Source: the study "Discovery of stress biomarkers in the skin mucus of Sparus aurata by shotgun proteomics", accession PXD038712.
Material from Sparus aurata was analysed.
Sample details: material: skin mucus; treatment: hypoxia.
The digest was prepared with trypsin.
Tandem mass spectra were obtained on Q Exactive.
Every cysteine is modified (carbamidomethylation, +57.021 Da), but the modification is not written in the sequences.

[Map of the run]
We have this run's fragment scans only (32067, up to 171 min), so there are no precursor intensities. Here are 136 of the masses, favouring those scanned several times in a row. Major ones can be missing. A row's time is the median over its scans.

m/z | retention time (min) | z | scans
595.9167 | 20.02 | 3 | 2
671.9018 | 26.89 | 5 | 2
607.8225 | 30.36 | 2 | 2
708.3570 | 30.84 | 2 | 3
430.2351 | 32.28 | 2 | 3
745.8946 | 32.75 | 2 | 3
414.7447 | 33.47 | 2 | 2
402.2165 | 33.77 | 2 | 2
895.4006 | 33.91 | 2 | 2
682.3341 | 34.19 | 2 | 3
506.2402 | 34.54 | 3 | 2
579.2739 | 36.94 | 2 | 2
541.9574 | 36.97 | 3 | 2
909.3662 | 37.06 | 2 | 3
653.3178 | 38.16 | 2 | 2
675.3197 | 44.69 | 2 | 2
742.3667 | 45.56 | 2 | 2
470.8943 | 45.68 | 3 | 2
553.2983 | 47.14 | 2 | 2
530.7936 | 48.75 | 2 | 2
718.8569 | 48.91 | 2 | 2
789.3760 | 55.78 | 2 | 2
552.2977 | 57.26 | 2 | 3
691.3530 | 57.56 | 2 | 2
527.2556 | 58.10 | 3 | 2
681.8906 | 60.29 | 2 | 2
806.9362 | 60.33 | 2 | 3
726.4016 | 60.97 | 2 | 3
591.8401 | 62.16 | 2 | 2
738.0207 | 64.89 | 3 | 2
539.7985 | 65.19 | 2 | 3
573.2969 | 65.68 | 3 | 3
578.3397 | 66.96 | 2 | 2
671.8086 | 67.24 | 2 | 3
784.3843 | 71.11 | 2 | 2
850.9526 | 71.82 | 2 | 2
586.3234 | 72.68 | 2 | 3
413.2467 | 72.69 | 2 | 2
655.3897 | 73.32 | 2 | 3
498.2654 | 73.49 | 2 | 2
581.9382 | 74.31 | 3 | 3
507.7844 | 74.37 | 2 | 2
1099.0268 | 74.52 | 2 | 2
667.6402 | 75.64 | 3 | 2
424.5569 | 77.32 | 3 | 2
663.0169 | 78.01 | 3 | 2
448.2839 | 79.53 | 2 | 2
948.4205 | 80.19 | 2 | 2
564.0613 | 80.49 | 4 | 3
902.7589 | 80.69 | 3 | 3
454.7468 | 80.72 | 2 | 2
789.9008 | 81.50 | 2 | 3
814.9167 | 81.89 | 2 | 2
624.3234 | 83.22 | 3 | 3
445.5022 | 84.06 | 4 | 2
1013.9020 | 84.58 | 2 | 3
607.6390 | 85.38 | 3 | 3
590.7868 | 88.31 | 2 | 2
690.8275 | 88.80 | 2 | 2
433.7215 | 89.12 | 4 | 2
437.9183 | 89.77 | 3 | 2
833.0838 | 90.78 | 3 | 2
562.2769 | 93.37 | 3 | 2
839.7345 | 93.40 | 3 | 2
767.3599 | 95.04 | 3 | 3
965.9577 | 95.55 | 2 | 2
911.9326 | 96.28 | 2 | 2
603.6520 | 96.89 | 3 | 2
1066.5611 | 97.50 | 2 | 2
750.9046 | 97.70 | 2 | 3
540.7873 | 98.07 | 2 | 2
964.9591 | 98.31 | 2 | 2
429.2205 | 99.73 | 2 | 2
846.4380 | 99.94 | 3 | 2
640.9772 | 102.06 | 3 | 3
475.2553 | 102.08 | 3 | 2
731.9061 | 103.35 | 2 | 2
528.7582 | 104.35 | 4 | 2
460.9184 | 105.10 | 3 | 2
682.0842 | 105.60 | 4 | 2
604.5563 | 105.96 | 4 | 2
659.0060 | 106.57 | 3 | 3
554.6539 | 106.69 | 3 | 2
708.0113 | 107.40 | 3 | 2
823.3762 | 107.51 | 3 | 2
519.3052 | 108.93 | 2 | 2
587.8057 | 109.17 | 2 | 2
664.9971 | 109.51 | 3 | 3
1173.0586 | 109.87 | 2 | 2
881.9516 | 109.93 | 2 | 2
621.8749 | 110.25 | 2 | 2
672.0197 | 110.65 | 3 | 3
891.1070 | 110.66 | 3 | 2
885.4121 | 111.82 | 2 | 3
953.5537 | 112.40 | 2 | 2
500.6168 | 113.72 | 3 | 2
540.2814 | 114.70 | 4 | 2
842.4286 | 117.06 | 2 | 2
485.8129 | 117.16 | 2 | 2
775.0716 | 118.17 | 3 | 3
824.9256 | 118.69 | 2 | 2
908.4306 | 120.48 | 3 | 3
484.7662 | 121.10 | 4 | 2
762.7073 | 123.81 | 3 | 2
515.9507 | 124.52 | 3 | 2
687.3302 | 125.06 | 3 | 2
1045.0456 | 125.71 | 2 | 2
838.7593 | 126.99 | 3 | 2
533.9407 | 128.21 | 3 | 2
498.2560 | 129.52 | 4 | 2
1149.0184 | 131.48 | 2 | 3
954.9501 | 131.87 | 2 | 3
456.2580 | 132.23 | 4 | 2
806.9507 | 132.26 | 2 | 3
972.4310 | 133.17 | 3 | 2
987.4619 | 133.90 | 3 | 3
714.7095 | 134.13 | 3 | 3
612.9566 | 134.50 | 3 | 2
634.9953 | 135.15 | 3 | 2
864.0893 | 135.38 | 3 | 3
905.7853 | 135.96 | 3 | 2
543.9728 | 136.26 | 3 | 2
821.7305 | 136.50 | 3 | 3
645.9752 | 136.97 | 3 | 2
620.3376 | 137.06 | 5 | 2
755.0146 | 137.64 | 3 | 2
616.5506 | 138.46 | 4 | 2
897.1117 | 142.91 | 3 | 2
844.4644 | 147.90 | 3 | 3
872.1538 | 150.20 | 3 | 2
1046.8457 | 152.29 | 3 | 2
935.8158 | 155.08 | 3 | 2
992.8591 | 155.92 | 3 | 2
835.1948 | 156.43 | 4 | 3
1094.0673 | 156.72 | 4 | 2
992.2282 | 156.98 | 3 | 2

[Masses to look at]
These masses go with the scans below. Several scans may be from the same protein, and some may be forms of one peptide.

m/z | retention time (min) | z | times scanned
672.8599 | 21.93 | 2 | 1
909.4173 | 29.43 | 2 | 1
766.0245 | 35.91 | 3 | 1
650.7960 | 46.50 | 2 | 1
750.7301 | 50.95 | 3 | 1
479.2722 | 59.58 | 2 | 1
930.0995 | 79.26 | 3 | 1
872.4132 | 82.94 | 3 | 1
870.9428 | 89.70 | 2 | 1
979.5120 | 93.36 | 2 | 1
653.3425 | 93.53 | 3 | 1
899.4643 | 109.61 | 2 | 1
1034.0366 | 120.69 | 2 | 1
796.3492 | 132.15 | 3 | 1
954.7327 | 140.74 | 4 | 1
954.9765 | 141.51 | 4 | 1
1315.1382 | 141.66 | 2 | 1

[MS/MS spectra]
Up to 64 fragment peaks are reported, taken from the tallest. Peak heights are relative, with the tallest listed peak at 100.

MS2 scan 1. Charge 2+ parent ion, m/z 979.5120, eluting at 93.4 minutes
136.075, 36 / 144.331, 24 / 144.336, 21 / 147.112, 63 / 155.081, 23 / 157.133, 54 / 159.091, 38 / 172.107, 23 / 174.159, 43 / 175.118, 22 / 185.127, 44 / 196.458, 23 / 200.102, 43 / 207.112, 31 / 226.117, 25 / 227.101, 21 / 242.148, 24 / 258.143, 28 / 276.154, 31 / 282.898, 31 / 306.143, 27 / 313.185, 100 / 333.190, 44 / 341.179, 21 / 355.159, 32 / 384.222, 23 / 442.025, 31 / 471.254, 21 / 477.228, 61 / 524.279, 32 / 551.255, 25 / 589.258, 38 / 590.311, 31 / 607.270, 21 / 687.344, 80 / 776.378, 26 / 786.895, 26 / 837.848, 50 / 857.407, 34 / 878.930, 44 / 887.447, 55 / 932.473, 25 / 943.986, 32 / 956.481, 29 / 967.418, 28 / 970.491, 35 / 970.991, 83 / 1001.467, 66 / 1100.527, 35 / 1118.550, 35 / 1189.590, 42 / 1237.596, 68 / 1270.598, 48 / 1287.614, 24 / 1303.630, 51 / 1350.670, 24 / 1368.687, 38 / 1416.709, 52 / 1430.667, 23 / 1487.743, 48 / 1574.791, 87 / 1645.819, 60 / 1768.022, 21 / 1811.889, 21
Annotation: 147.112 is y1 | 157.133 is a2 | 159.091 is W immonium | 172.107 is internal QA-CO | 185.127 is b2 | 200.102 is internal QA | 242.148 is internal LQ | 258.143 is y2-H2O | 276.154 is y2 | 313.185 is b3 | 384.222 is b4 | 471.254 is b5 | 477.228 is y4 | 524.279 is b6-H2O | 590.311 is y5 | 776.378 is y7 | 878.930 is y16-NH3²⁺ | 887.447 is y16²⁺ | 932.473 is y8 | 943.986 is y17²⁺ | 970.491 is p-H2O²⁺ | 970.991 is p-NH3²⁺ | 1118.550 is y9 | 1189.590 is y10 | 1303.630 is y11 | 1368.687 is b13 | 1416.709 is y12 | 1487.743 is y13 | 1574.791 is y14 | 1645.819 is y15 | 1811.889 is b17
Peptide call: ALQASALNAWRGELSNEK [near certain]

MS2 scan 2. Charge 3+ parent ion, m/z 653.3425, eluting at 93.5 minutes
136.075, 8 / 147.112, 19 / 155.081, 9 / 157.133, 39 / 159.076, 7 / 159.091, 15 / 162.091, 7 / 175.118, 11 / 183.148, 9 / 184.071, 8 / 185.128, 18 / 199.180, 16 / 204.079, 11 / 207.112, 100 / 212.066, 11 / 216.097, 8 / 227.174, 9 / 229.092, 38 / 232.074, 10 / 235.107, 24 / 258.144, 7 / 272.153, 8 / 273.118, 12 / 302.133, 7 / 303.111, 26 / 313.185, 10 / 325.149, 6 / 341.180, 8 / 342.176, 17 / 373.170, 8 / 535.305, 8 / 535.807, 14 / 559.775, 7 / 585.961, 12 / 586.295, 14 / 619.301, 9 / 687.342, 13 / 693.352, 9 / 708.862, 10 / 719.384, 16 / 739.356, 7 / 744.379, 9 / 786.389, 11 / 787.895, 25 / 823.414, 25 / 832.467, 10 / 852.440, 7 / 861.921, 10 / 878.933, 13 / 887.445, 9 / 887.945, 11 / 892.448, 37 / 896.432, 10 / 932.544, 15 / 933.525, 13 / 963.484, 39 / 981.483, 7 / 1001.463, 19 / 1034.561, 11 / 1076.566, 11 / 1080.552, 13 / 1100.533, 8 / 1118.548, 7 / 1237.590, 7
Same neutral mass as scan 1, at another charge and at about the same time. Shared peaks include scan 1's b2, b3, y1, y9 and y16²⁺.
Annotation: 147.112 is y1 | 157.133 is a2 | 159.091 is W immonium | 185.128 is b2 | 258.144 is y2-H2O | 313.185 is b3 | 373.170 is y3-NH3 | 559.775 is y9²⁺ | 586.295 is y10-H2O²⁺ | 708.862 is y12²⁺ | 744.379 is y13²⁺ | 787.895 is y14²⁺ | 823.414 is y15²⁺ | 878.933 is y16-NH3²⁺ | 887.445 is y16²⁺ | 887.945 is y16²⁺ M+1 | 1100.533 is y9-H2O | 1118.548 is y9
Peptide call: ALQASALNAWRGELSNEK [very likely]
Another precursor seems to contribute: NNLAGAEELFAR, charge 2, m/z 652.83; its peaks: 175.118 is y1 | 229.092 is b2 | 342.176 is b3 | 892.448 is y8 | 963.484 is y9 | 1076.566 is y10

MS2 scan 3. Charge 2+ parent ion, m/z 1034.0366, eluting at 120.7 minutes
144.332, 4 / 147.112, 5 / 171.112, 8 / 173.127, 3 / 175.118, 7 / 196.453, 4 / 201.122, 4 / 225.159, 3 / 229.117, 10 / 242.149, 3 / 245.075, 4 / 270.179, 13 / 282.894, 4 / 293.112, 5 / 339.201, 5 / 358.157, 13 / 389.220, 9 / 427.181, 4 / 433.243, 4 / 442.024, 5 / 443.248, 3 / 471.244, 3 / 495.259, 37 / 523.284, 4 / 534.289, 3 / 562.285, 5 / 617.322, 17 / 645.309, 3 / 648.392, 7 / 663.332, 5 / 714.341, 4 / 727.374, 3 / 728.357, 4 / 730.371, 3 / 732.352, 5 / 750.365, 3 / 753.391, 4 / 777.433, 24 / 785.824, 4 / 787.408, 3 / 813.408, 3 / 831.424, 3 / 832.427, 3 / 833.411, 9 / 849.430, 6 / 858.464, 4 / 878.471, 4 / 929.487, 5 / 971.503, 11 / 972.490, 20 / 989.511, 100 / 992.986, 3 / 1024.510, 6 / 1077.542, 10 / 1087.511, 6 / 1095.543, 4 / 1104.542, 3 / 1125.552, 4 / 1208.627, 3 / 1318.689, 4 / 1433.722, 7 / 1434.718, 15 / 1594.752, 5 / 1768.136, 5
Annotation: -
Peptide call: unidentified

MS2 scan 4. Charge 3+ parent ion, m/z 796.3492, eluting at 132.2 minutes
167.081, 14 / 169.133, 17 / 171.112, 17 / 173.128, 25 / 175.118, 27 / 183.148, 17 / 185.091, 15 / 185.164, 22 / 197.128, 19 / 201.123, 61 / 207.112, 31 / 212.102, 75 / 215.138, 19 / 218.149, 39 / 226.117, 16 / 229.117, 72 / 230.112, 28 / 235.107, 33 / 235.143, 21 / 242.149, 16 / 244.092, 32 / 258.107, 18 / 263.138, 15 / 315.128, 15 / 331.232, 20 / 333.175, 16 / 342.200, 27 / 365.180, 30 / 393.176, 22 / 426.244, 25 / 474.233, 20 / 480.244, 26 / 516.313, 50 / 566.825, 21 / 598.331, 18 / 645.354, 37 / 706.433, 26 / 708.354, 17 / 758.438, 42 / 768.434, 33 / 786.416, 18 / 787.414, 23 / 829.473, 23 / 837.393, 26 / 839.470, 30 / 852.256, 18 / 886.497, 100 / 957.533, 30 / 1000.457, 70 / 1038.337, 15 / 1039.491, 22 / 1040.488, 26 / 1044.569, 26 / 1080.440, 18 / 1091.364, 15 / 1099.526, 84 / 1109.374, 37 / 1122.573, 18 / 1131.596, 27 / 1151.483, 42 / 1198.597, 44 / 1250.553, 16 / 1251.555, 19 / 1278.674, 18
Annotation: 201.123 is y2-NH3 | 218.149 is y2 | 242.149 is internal GAL | 244.092 is b2 | 315.128 is internal EGQ | 331.232 is y3 | 516.313 is y5 | 645.354 is y6 | 758.438 is y7 | 829.473 is y8 | 852.256 is b8 | 886.497 is y9 | 957.533 is y10 | 1000.457 is y19²⁺ | 1038.337 is b9 | 1044.569 is y11 | 1091.364 is b10-H2O | 1109.374 is b10 | 1131.596 is y12 | 1278.674 is y13
Peptide call: DQGSCGSCWAFSSAGALEGQLAK [near certain]
Another precursor seems to contribute: GTAYVVYEDIFDAK, charge 2, m/z 795.88; its peaks: 230.112 is b3 | 333.175 is y3 | 393.176 is b4 | 480.244 is y4 | 708.354 is y6 | 837.393 is y7 | 1099.526 is y9 | 1198.597 is y10

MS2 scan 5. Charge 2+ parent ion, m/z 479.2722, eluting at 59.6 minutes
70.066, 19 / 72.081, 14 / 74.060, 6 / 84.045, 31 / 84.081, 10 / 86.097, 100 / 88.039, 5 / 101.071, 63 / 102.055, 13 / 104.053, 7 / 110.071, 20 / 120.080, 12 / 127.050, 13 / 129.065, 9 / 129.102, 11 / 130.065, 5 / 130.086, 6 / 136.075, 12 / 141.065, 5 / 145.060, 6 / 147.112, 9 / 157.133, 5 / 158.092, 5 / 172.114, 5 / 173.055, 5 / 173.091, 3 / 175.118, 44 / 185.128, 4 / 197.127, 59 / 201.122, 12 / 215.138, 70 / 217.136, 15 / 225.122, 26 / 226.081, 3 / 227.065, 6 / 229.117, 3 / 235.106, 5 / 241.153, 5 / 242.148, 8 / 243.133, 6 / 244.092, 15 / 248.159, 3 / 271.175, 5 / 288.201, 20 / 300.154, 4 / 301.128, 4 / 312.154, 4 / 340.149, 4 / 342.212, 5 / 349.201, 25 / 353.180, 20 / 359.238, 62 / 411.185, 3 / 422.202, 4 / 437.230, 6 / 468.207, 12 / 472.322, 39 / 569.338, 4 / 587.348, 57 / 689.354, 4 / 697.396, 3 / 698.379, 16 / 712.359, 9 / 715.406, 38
Annotation: 84.045 is E-H2O immonium | 86.097 is L/I immonium | 88.039 is D immonium | 101.071 is Q immonium | 102.055 is a1 | 157.133 is internal IA-CO | 158.092 is y1-NH3 | 175.118 is y1 | 185.128 is internal IA | 201.122 is internal DI-CO | 215.138 is a2 | 225.122 is b2-H2O | 229.117 is internal DI | 242.148 is internal LQ | 243.133 is b2 | 244.092 is internal QD | 271.175 is y2-NH3 | 288.201 is y2 | 300.154 is internal DIA | 342.212 is y3-NH3 | 349.201 is y6-H2O²⁺ | 353.180 is b3-H2O | 359.238 is y3 | 468.207 is b4-H2O | 472.322 is y4 | 569.338 is y5-H2O | 587.348 is y5 | 697.396 is y6-H2O | 698.379 is y6-NH3 | 715.406 is y6
Peptide call: ELQDIALR [near certain]

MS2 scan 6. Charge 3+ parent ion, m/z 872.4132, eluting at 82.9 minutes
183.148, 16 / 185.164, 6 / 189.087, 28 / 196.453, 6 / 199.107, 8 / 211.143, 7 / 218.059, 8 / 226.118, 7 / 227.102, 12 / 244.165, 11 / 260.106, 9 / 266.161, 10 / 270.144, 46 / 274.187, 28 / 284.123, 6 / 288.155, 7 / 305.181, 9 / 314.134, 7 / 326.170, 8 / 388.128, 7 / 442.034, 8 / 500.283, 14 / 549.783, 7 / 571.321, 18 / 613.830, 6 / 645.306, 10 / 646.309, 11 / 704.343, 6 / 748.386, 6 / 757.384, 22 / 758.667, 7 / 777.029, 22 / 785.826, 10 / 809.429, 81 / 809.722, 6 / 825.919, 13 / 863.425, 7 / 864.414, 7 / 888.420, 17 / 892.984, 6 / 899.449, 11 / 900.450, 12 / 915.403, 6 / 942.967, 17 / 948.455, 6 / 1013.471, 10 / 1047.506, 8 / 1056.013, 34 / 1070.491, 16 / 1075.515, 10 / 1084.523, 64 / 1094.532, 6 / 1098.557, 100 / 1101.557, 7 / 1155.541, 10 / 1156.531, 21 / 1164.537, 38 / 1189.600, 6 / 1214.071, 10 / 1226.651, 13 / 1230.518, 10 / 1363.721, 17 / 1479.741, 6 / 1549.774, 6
Annotation: 183.148 is internal PL-CO | 189.087 is b2 | 199.107 is internal PE-CO | 211.143 is internal PL | 218.059 is internal CG | 227.102 is internal PE | 260.106 is internal VC | 266.161 is internal HK | 270.144 is b3-H2O | 274.187 is y2 | 284.123 is internal GPE | 288.155 is b3 | 314.134 is internal PES | 326.170 is internal PEV | 500.283 is y4 | 549.783 is y10²⁺ | 571.321 is y5 | 613.830 is y11²⁺ | 757.384 is y7 | 809.722 is y22³⁺ | 825.919 is y15²⁺ | 888.420 is y8 | 899.449 is y16²⁺ | 942.967 is y17²⁺ | 1047.506 is y19-NH3²⁺ | 1056.013 is y19²⁺ | 1075.515 is y20-H2O²⁺ | 1084.523 is y20²⁺ | 1098.557 is y10 | 1155.541 is y21-H2O²⁺ | 1164.537 is y21²⁺ | 1214.071 is y22²⁺ | 1226.651 is y11 | 1363.721 is y12 | 1549.774 is y14
Peptide call: STVCGPESFTADHKPLMGEAPEVR [near certain]

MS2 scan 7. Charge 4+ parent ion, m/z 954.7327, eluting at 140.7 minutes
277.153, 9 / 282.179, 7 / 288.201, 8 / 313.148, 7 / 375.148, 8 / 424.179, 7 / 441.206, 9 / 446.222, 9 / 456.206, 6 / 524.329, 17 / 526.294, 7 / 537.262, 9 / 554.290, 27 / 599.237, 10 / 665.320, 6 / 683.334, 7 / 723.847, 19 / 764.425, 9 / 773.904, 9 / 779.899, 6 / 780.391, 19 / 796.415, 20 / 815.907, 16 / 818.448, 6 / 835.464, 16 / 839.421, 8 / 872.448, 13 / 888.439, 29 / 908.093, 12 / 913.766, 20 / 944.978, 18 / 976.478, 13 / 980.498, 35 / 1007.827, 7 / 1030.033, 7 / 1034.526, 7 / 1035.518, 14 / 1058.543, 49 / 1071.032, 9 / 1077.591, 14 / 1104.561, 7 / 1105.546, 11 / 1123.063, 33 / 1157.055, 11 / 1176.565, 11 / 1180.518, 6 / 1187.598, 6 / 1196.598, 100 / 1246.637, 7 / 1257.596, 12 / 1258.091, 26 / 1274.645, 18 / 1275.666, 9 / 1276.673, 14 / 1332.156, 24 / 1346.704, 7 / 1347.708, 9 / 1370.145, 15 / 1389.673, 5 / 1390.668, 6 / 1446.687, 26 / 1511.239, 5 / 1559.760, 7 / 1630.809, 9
Annotation: 282.179 is internal PLA | 288.201 is y2 | 313.148 is internal PQS | 441.206 is internal PGTAN | 554.290 is internal PGTANL | 599.237 is internal PQSNGD | 665.320 is b7-H2O | 683.334 is b7 | 723.847 is y13²⁺ | 780.391 is y14²⁺ | 796.415 is b8 | 815.907 is y15²⁺ | 839.421 is y6 | 872.448 is y16²⁺ | 913.766 is y25³⁺ | 944.978 is y17-H2O²⁺ | 976.478 is y7 | 1035.518 is y18²⁺ | 1071.032 is y19²⁺ | 1077.591 is b11 | 1157.055 is y21²⁺ | 1176.565 is y9 | 1257.596 is y23²⁺ | 1258.091 is y23²⁺ M+1 | 1370.145 is y25²⁺ | 1389.673 is y12 | 1390.668 is y12 M+1 | 1446.687 is y13 | 1559.760 is y14 | 1630.809 is y15
Peptide call: LEPGTANLPLAPQSNGDAYYLAIGGGVAEHNWNHIR [very likely]

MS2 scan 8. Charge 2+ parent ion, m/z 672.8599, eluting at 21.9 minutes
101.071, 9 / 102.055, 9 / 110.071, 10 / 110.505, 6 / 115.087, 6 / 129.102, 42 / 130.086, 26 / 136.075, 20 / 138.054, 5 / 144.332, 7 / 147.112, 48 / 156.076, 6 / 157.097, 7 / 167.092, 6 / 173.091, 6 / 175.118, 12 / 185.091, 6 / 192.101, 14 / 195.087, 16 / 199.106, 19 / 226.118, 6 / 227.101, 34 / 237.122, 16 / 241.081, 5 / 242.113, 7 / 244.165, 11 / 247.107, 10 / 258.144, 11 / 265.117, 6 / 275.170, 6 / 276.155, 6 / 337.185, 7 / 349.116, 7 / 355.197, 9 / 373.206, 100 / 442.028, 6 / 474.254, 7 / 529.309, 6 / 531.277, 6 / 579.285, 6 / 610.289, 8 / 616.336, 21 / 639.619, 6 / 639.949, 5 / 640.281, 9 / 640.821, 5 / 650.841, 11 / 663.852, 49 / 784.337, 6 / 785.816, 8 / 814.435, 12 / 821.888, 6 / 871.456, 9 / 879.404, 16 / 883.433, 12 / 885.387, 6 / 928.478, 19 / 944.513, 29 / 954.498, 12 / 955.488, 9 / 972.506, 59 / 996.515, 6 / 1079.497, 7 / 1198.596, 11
Annotation: 102.055 is E immonium | 129.102 is y1-H2O | 130.086 is y1-NH3 | 147.112 is y1 | 157.097 is internal SP-CO | 173.091 is internal AT | 185.091 is internal SP | 199.106 is internal PT | 227.101 is internal PE | 258.144 is y2-H2O | 276.155 is y2 | 355.197 is y3-H2O | 373.206 is y3 | 474.254 is y4 | 529.309 is b5 | 531.277 is y5 | 616.336 is b6 | 663.852 is p-H2O²⁺ | 814.435 is b8 | 871.456 is b9 | 944.513 is a10 | 954.498 is b10-H2O | 955.488 is b10-NH3 | 972.506 is b10 | 1198.596 is b12
Peptide call: RLSATSPTGTPEK [near certain]

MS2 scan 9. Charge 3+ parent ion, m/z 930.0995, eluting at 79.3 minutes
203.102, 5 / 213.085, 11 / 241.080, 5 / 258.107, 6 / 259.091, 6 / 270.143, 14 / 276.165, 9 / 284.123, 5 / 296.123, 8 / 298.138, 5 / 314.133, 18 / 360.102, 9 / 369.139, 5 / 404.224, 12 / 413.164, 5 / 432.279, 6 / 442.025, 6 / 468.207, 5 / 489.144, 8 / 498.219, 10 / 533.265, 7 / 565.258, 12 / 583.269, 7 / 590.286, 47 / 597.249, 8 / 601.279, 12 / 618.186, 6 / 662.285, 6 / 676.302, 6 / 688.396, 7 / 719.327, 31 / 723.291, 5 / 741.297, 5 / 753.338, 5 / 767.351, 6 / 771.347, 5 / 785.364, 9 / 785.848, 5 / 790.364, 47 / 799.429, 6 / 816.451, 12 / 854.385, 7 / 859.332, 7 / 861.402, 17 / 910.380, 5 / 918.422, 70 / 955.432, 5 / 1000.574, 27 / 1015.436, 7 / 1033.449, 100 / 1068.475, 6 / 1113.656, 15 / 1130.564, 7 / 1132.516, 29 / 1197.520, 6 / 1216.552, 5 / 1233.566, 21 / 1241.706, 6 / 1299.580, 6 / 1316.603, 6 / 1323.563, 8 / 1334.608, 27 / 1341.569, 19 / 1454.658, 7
Annotation: 203.102 is internal TT | 213.085 is internal PD | 258.107 is internal EQ | 270.143 is b3-H2O | 276.165 is y2 | 284.123 is internal PDA | 296.123 is internal TPD-H2O | 314.133 is internal TPD | 404.224 is y3 | 413.164 is internal PDAE | 468.207 is internal PSPDA | 498.219 is internal PDTPS | 533.265 is y4 | 583.269 is b6-H2O | 590.286 is y5 | 597.249 is internal PSPDAE | 601.279 is b6 | 719.327 is y6 | 767.351 is b8-H2O | 785.364 is b8 | 790.364 is y7 | 861.402 is y8 | 918.422 is y9 | 1015.436 is y10-H2O | 1033.449 is y10 | 1068.475 is b11 | 1132.516 is y11 | 1197.520 is b12 | 1233.566 is y12 | 1316.603 is y13-H2O | 1323.563 is b14-H2O | 1334.608 is y13 | 1341.569 is b14 | 1454.658 is b15
Peptide call: VSTPDTPSPDAESGITTVDGAAEGEQTR [near certain]

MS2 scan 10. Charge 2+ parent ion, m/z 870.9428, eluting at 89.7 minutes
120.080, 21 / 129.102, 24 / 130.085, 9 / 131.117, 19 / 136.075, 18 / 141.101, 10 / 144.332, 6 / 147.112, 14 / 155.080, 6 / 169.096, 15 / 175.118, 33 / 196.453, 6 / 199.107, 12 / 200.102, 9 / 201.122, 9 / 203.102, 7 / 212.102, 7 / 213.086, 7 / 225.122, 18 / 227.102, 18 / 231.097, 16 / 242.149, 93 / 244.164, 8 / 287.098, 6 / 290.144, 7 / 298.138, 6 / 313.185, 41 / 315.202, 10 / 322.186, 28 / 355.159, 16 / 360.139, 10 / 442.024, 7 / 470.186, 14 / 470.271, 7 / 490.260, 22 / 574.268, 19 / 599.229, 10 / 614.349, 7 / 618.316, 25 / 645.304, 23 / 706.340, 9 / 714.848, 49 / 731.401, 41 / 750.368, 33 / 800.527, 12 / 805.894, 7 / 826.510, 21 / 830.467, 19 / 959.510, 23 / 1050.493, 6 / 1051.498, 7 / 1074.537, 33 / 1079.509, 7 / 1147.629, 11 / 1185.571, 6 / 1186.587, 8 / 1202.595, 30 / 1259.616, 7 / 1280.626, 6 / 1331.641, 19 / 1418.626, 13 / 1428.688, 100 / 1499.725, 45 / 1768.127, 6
Annotation: 141.101 is internal AP-CO | 169.096 is internal AP | 175.118 is y1 | 199.107 is internal PE-CO | 200.102 is internal QA | 201.122 is internal SI | 225.122 is b2-NH3 | 227.102 is internal PE | 242.149 is b2 | 290.144 is y2 | 298.138 is internal APE | 313.185 is b3 | 355.159 is internal PEQ | 470.186 is internal PEQD | 490.260 is y4 | 599.229 is internal PEQDE | 618.316 is y5 | 706.340 is y12-NH3²⁺ | 714.848 is y12²⁺ | 731.401 is y6 | 750.368 is y13²⁺ | 830.467 is y7 | 959.510 is y8 | 1074.537 is y9 | 1185.571 is y10-NH3 | 1202.595 is y10 | 1331.641 is y11 | 1428.688 is y12 | 1499.725 is y13
Peptide call: IQAPEQDEVLQSIDR [near certain]

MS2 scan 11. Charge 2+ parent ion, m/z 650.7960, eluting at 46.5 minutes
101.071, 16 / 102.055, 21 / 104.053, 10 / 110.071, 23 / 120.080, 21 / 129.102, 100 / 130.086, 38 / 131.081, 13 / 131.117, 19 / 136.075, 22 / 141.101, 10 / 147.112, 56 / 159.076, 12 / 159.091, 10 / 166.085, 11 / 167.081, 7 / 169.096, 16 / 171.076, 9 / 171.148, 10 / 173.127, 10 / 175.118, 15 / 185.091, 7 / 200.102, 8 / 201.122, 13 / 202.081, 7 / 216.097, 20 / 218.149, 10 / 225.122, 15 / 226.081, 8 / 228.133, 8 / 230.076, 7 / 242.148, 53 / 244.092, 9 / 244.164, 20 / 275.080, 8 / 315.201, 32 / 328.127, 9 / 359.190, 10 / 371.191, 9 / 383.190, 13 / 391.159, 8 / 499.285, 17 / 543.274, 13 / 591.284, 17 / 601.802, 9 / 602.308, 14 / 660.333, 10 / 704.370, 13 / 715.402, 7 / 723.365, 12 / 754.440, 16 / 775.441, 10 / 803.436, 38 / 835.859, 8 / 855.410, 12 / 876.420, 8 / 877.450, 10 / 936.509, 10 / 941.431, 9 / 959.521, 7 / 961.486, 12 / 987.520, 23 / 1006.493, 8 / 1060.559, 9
Annotation: 104.053 is M immonium | 120.080 is F immonium | 129.102 is y1-H2O | 130.086 is y1-NH3 | 131.081 is a2 | 147.112 is y1 | 159.076 is b2 | 216.097 is b3 | 723.365 is y7 | 941.431 is y9
Peptide call: ASGGSSMDGFSAVK [very likely]

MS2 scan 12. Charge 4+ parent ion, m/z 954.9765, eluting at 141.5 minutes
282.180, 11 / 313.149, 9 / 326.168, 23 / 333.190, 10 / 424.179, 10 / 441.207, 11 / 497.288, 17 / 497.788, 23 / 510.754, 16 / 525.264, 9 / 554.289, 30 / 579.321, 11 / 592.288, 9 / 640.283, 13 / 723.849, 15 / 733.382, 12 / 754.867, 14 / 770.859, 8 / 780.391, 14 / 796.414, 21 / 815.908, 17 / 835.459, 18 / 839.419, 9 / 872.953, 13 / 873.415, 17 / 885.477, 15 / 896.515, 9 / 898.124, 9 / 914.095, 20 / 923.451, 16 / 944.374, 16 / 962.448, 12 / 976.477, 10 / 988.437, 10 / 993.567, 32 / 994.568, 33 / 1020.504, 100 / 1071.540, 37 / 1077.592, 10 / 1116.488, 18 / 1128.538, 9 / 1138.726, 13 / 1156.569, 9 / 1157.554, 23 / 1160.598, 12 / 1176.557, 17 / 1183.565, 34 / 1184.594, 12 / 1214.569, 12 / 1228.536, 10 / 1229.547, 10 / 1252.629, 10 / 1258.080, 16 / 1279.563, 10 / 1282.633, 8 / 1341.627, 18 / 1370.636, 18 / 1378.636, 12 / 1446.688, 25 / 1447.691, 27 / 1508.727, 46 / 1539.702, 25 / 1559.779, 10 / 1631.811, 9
Relative to scan 7, the neutral mass is about 0.98 Da heavier. Shared peaks include that scan's y6, y7, y9, y13, y13²⁺, y14, y14²⁺ and y15²⁺. Moved by the same mass, divided by the ion's charge: that scan's y23²⁺ to 1258.080, y25²⁺ to 1370.636, y25³⁺ to 914.095.
Annotation: 282.180 is internal PLA | 313.149 is internal PQS | 326.168 is y7³⁺ | 441.207 is internal PGTAN | 554.289 is internal PGTANL | 723.849 is y13²⁺ | 780.391 is y14²⁺ | 796.414 is b8 | 815.908 is y15²⁺ | 839.419 is y6 | 914.095 is y25³⁺ | 976.477 is y7 | 1077.592 is b11 | 1128.538 is y20²⁺ | 1176.557 is y9 | 1214.569 is y22²⁺ | 1258.080 is y23²⁺ | 1370.636 is y25²⁺ | 1446.688 is y13 | 1447.691 is y13 M+1 | 1559.779 is y14
Peptide call: LEPGTANLPLAPQSN(deam)GDAYYLAIGGGVAEHNWNHIR [toss-up]

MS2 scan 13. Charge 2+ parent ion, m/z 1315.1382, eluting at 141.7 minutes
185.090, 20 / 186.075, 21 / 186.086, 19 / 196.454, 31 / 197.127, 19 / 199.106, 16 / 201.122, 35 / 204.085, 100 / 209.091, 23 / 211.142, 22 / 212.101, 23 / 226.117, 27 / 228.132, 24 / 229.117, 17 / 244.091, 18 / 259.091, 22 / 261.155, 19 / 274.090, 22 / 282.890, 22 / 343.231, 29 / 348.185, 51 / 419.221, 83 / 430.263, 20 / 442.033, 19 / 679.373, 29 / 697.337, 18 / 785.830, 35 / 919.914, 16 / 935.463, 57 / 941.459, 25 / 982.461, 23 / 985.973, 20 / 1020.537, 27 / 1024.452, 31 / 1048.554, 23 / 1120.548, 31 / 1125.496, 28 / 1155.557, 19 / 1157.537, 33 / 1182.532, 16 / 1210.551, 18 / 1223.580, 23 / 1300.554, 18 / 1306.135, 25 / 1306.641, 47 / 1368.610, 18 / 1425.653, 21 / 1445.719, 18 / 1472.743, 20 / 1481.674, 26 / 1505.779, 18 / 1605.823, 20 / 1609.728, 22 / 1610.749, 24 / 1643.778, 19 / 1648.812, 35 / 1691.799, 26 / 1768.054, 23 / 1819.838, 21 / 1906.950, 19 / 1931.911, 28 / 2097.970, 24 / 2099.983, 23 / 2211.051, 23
Annotation: 201.122 is a2 | 228.132 is internal GGL | 229.117 is b2 | 261.155 is y2 | 348.185 is y3 | 419.221 is y4 | 679.373 is y6 | 1020.537 is y10 | 1024.452 is b9 | 1125.496 is b10 | 1182.532 is b11 | 1306.135 is p-H2O²⁺ | 1306.641 is p-NH3²⁺ | 1368.610 is b12 | 1481.674 is b13 | 1605.823 is y15 | 1609.728 is b14 | 2097.970 is b19 | 2211.051 is b20
Peptide call: DLEEETGLHTGWIQNGGLFIASNK [very likely]

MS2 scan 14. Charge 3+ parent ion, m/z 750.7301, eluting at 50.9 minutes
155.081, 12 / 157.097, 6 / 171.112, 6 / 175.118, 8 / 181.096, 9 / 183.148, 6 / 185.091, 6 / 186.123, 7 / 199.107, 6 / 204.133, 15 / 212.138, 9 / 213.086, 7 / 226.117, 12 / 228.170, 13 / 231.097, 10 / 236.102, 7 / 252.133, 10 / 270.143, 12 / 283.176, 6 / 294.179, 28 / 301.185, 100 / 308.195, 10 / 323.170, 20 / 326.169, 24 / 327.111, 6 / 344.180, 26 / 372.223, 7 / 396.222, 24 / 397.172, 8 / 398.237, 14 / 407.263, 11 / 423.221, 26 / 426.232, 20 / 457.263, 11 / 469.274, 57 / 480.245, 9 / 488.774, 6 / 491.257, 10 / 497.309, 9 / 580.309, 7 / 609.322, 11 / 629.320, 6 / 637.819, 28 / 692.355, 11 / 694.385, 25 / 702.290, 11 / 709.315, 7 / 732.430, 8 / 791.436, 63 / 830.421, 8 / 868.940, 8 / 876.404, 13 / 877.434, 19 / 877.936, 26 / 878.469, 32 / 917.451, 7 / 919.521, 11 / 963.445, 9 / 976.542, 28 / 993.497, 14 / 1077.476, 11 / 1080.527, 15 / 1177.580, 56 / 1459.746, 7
Annotation: 155.081 is internal GP | 157.097 is internal PS-CO | 171.112 is internal PT-CO | 181.096 is internal PT-H2O | 185.091 is internal PS | 186.123 is y2-H2O | 199.107 is internal PT | 204.133 is y2 | 226.117 is internal PQ | 228.170 is b2 | 252.133 is internal GPP | 270.143 is internal PTA | 283.176 is y3-H2O | 301.185 is y3 | 308.195 is b3-NH3 | 323.170 is internal PPQ | 326.169 is internal PLD | 372.223 is y4 | 396.222 is y8²⁺ | 397.172 is internal PPSD | 398.237 is internal KPTA | 423.221 is internal PPLD | 469.274 is y5 | 480.245 is internal PPLDG | 488.774 is b10²⁺ | 491.257 is internal PPQPA | 497.309 is b5 | 580.309 is y6-NH3 | 637.819 is y13²⁺ | 694.385 is y7 | 791.436 is y8 | 877.434 is y18²⁺ | 877.936 is y18²⁺ M+1 | 878.469 is y9 | 919.521 is b9 | 976.542 is b10 | 993.497 is y10 | 1080.527 is y11 | 1177.580 is y12 | 1459.746 is b15
Peptide call: VKPTAPPLDGPPSDSPPQPAPGK [near certain]

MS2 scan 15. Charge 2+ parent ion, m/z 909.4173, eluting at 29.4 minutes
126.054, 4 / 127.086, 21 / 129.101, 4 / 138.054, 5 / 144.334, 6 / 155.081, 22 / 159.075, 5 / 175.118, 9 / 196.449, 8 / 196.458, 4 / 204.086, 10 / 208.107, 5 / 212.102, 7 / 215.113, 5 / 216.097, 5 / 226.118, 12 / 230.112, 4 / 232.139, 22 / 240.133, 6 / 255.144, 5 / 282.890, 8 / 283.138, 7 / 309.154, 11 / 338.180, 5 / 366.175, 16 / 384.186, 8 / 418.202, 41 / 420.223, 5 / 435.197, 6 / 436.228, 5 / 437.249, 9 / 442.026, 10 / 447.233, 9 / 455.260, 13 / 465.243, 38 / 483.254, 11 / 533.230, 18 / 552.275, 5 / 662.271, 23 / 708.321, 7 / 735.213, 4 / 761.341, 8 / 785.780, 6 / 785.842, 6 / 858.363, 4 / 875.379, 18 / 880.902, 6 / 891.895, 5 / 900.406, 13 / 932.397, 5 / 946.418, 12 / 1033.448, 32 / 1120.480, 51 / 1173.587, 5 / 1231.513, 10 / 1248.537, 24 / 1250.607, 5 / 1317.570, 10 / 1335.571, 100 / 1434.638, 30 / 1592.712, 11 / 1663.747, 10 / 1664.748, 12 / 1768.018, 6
Annotation: 127.086 is a2 | 155.081 is b2 | 159.075 is internal GT | 175.118 is y1 | 208.107 is b3-H2O | 212.102 is internal AGT-H2O | 215.113 is y2-NH3 | 216.097 is internal SQ | 226.118 is b3 | 230.112 is internal AGT | 232.139 is y2 | 255.144 is a4 | 283.138 is b4 | 366.175 is b5-H2O | 384.186 is b5 | 418.202 is y4 | 455.260 is a6 | 465.243 is b6-H2O | 483.254 is b6 | 533.230 is y5 | 552.275 is b7-H2O | 662.271 is y6 | 761.341 is y7 | 858.363 is y8-NH3 | 875.379 is y8 | 880.902 is y18²⁺ | 900.406 is p-H2O²⁺ | 946.418 is y9 | 1033.448 is y10 | 1120.480 is y11 | 1231.513 is y12-NH3 | 1248.537 is y12 | 1317.570 is y13-H2O | 1335.571 is y13 | 1434.638 is y14 | 1592.712 is y16 | 1663.747 is y17 | 1664.748 is y17 M+1
Peptide call: GPAGTVSQSSANVEDGEGR [near certain]

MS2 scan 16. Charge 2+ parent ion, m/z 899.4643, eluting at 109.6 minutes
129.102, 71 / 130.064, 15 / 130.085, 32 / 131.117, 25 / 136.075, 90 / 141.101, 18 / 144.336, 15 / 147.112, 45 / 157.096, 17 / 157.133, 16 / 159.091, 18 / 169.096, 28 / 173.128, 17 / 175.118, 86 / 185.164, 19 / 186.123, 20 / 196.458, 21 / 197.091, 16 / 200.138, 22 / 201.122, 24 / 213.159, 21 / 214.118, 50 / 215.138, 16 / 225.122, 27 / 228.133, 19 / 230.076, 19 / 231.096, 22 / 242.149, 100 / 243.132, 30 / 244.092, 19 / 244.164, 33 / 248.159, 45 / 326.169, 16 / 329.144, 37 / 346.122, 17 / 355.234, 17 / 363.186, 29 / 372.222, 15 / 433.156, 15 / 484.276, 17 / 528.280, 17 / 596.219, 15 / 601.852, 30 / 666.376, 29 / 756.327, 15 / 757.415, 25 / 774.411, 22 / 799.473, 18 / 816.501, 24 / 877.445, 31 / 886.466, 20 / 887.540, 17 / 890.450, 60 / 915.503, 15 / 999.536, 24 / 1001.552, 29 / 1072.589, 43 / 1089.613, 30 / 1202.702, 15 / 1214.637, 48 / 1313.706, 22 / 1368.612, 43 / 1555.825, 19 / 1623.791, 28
Annotation: 136.075 is Y immonium | 175.118 is y1 | 346.122 is internal SEE | 433.156 is internal SSEE | 596.219 is b5 | 601.852 is y11²⁺ | 666.376 is y12²⁺ | 774.411 is y14²⁺ | 799.473 is y7-NH3 | 816.501 is y7 | 887.540 is y8 | 890.450 is p-H2O²⁺ | 1001.552 is y9-NH3 | 1072.589 is y10-NH3 | 1089.613 is y10 | 1202.702 is y11 | 1623.791 is b15
Peptide call: YSSEEIAMATVTALRR [very likely]

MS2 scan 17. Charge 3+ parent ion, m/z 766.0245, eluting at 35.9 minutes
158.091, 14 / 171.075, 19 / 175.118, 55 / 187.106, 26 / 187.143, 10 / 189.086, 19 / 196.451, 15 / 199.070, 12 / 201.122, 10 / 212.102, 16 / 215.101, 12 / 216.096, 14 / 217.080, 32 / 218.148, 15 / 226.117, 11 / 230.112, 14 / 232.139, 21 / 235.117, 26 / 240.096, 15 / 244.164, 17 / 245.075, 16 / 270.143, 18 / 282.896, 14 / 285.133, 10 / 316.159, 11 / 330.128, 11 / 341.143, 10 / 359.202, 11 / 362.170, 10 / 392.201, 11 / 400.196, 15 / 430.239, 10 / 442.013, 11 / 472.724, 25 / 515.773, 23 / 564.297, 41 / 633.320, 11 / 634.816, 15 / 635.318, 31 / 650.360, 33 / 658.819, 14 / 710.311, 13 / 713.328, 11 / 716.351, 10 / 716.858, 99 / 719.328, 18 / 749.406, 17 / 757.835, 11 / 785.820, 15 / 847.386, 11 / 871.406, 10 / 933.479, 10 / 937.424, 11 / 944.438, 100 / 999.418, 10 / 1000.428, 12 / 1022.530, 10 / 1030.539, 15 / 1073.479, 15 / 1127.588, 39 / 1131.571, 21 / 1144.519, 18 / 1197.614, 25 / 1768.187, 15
Annotation: 158.091 is y1-NH3 | 171.075 is b2-H2O | 175.118 is y1 | 189.086 is b2 | 216.096 is internal SGA | 270.143 is b3-H2O | 330.128 is internal DDV | 341.143 is internal PQD | 472.724 is y9²⁺ | 719.328 is y7 | 757.835 is y15-NH3²⁺ | 847.386 is y8 | 944.438 is y9 | 1073.479 is y10 | 1144.519 is y11
Peptide call: STVTSTSTSATQAEPQDDVSGAR [very likely]

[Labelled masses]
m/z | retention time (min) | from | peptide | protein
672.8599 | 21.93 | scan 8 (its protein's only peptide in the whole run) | RLSATSPTGTPEK | EPB41L1 (rests on one peptide)
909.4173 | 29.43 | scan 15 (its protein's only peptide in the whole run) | GPAGTVSQSSANVEDGEGR | GIGYF1 (rests on one peptide)
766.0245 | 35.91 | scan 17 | STVTSTSTSATQAEPQDDVSGAR | prodhb
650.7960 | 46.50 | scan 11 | ASGGSSMDGFSAVK | prodhb
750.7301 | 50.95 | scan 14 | VKPTAPPLDGPPSDSPPQPAPGK | NCKIPSD
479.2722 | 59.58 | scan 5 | ELQDIALR | ALDOC
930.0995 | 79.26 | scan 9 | VSTPDTPSPDAESGITTVDGAAEGEQTR | TBCC
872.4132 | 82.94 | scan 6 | STVCGPESFTADHKPLMGEAPEVR | SARDH
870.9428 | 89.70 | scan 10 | IQAPEQDEVLQSIDR | NCKIPSD
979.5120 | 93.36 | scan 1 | ALQASALNAWRGELSNEK | ALDOC
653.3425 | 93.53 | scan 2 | ALQASALNAWRGELSNEK | ALDOC
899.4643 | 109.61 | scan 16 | YSSEEIAMATVTALRR | ALDOC
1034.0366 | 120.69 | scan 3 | unknown | -
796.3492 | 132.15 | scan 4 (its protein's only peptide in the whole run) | DQGSCGSCWAFSSAGALEGQLAK | CTSK (rests on one peptide)
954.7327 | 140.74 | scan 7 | LEPGTANLPLAPQSNGDAYYLAIGGGVAEHNWNHIR | SARDH
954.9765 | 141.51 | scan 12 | LEPGTANLPLAPQSN(deam)GDAYYLAIGGGVAEHNWNHIR (uncertain) | SARDH, if the peptide is right
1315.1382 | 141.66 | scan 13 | DLEEETGLHTGWIQNGGLFIASNK | SARDH

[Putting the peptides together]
- Scans 1, 2, 5 and 16: 3 peptides of Fructose-bisphosphate aldolase (ALDOC, A0A671WRF5). These scans cover residues 76-83, 305-320 and 366-383 of its 424 residues.
- Scans 6, 7 and 13: 3 peptides of Sarcosine dehydrogenase, mitochondrial (SARDH, A0A671X3W7). These scans cover residues 138-161, 380-403 and 628-663 of its 921 residues. Scan 12 may belong here too.
- Scans 10 and 14: 2 peptides of NCK interacting protein with SH3 domain (NCKIPSD, A0A671YPU9). These scans cover residues 56-70 and 282-304 of its 769 residues.
- Scans 11 and 17: 2 peptides of Proline dehydrogenase (prodhb, A0A671XMM6). These scans cover residues 70-92 and 290-303 of its 668 residues.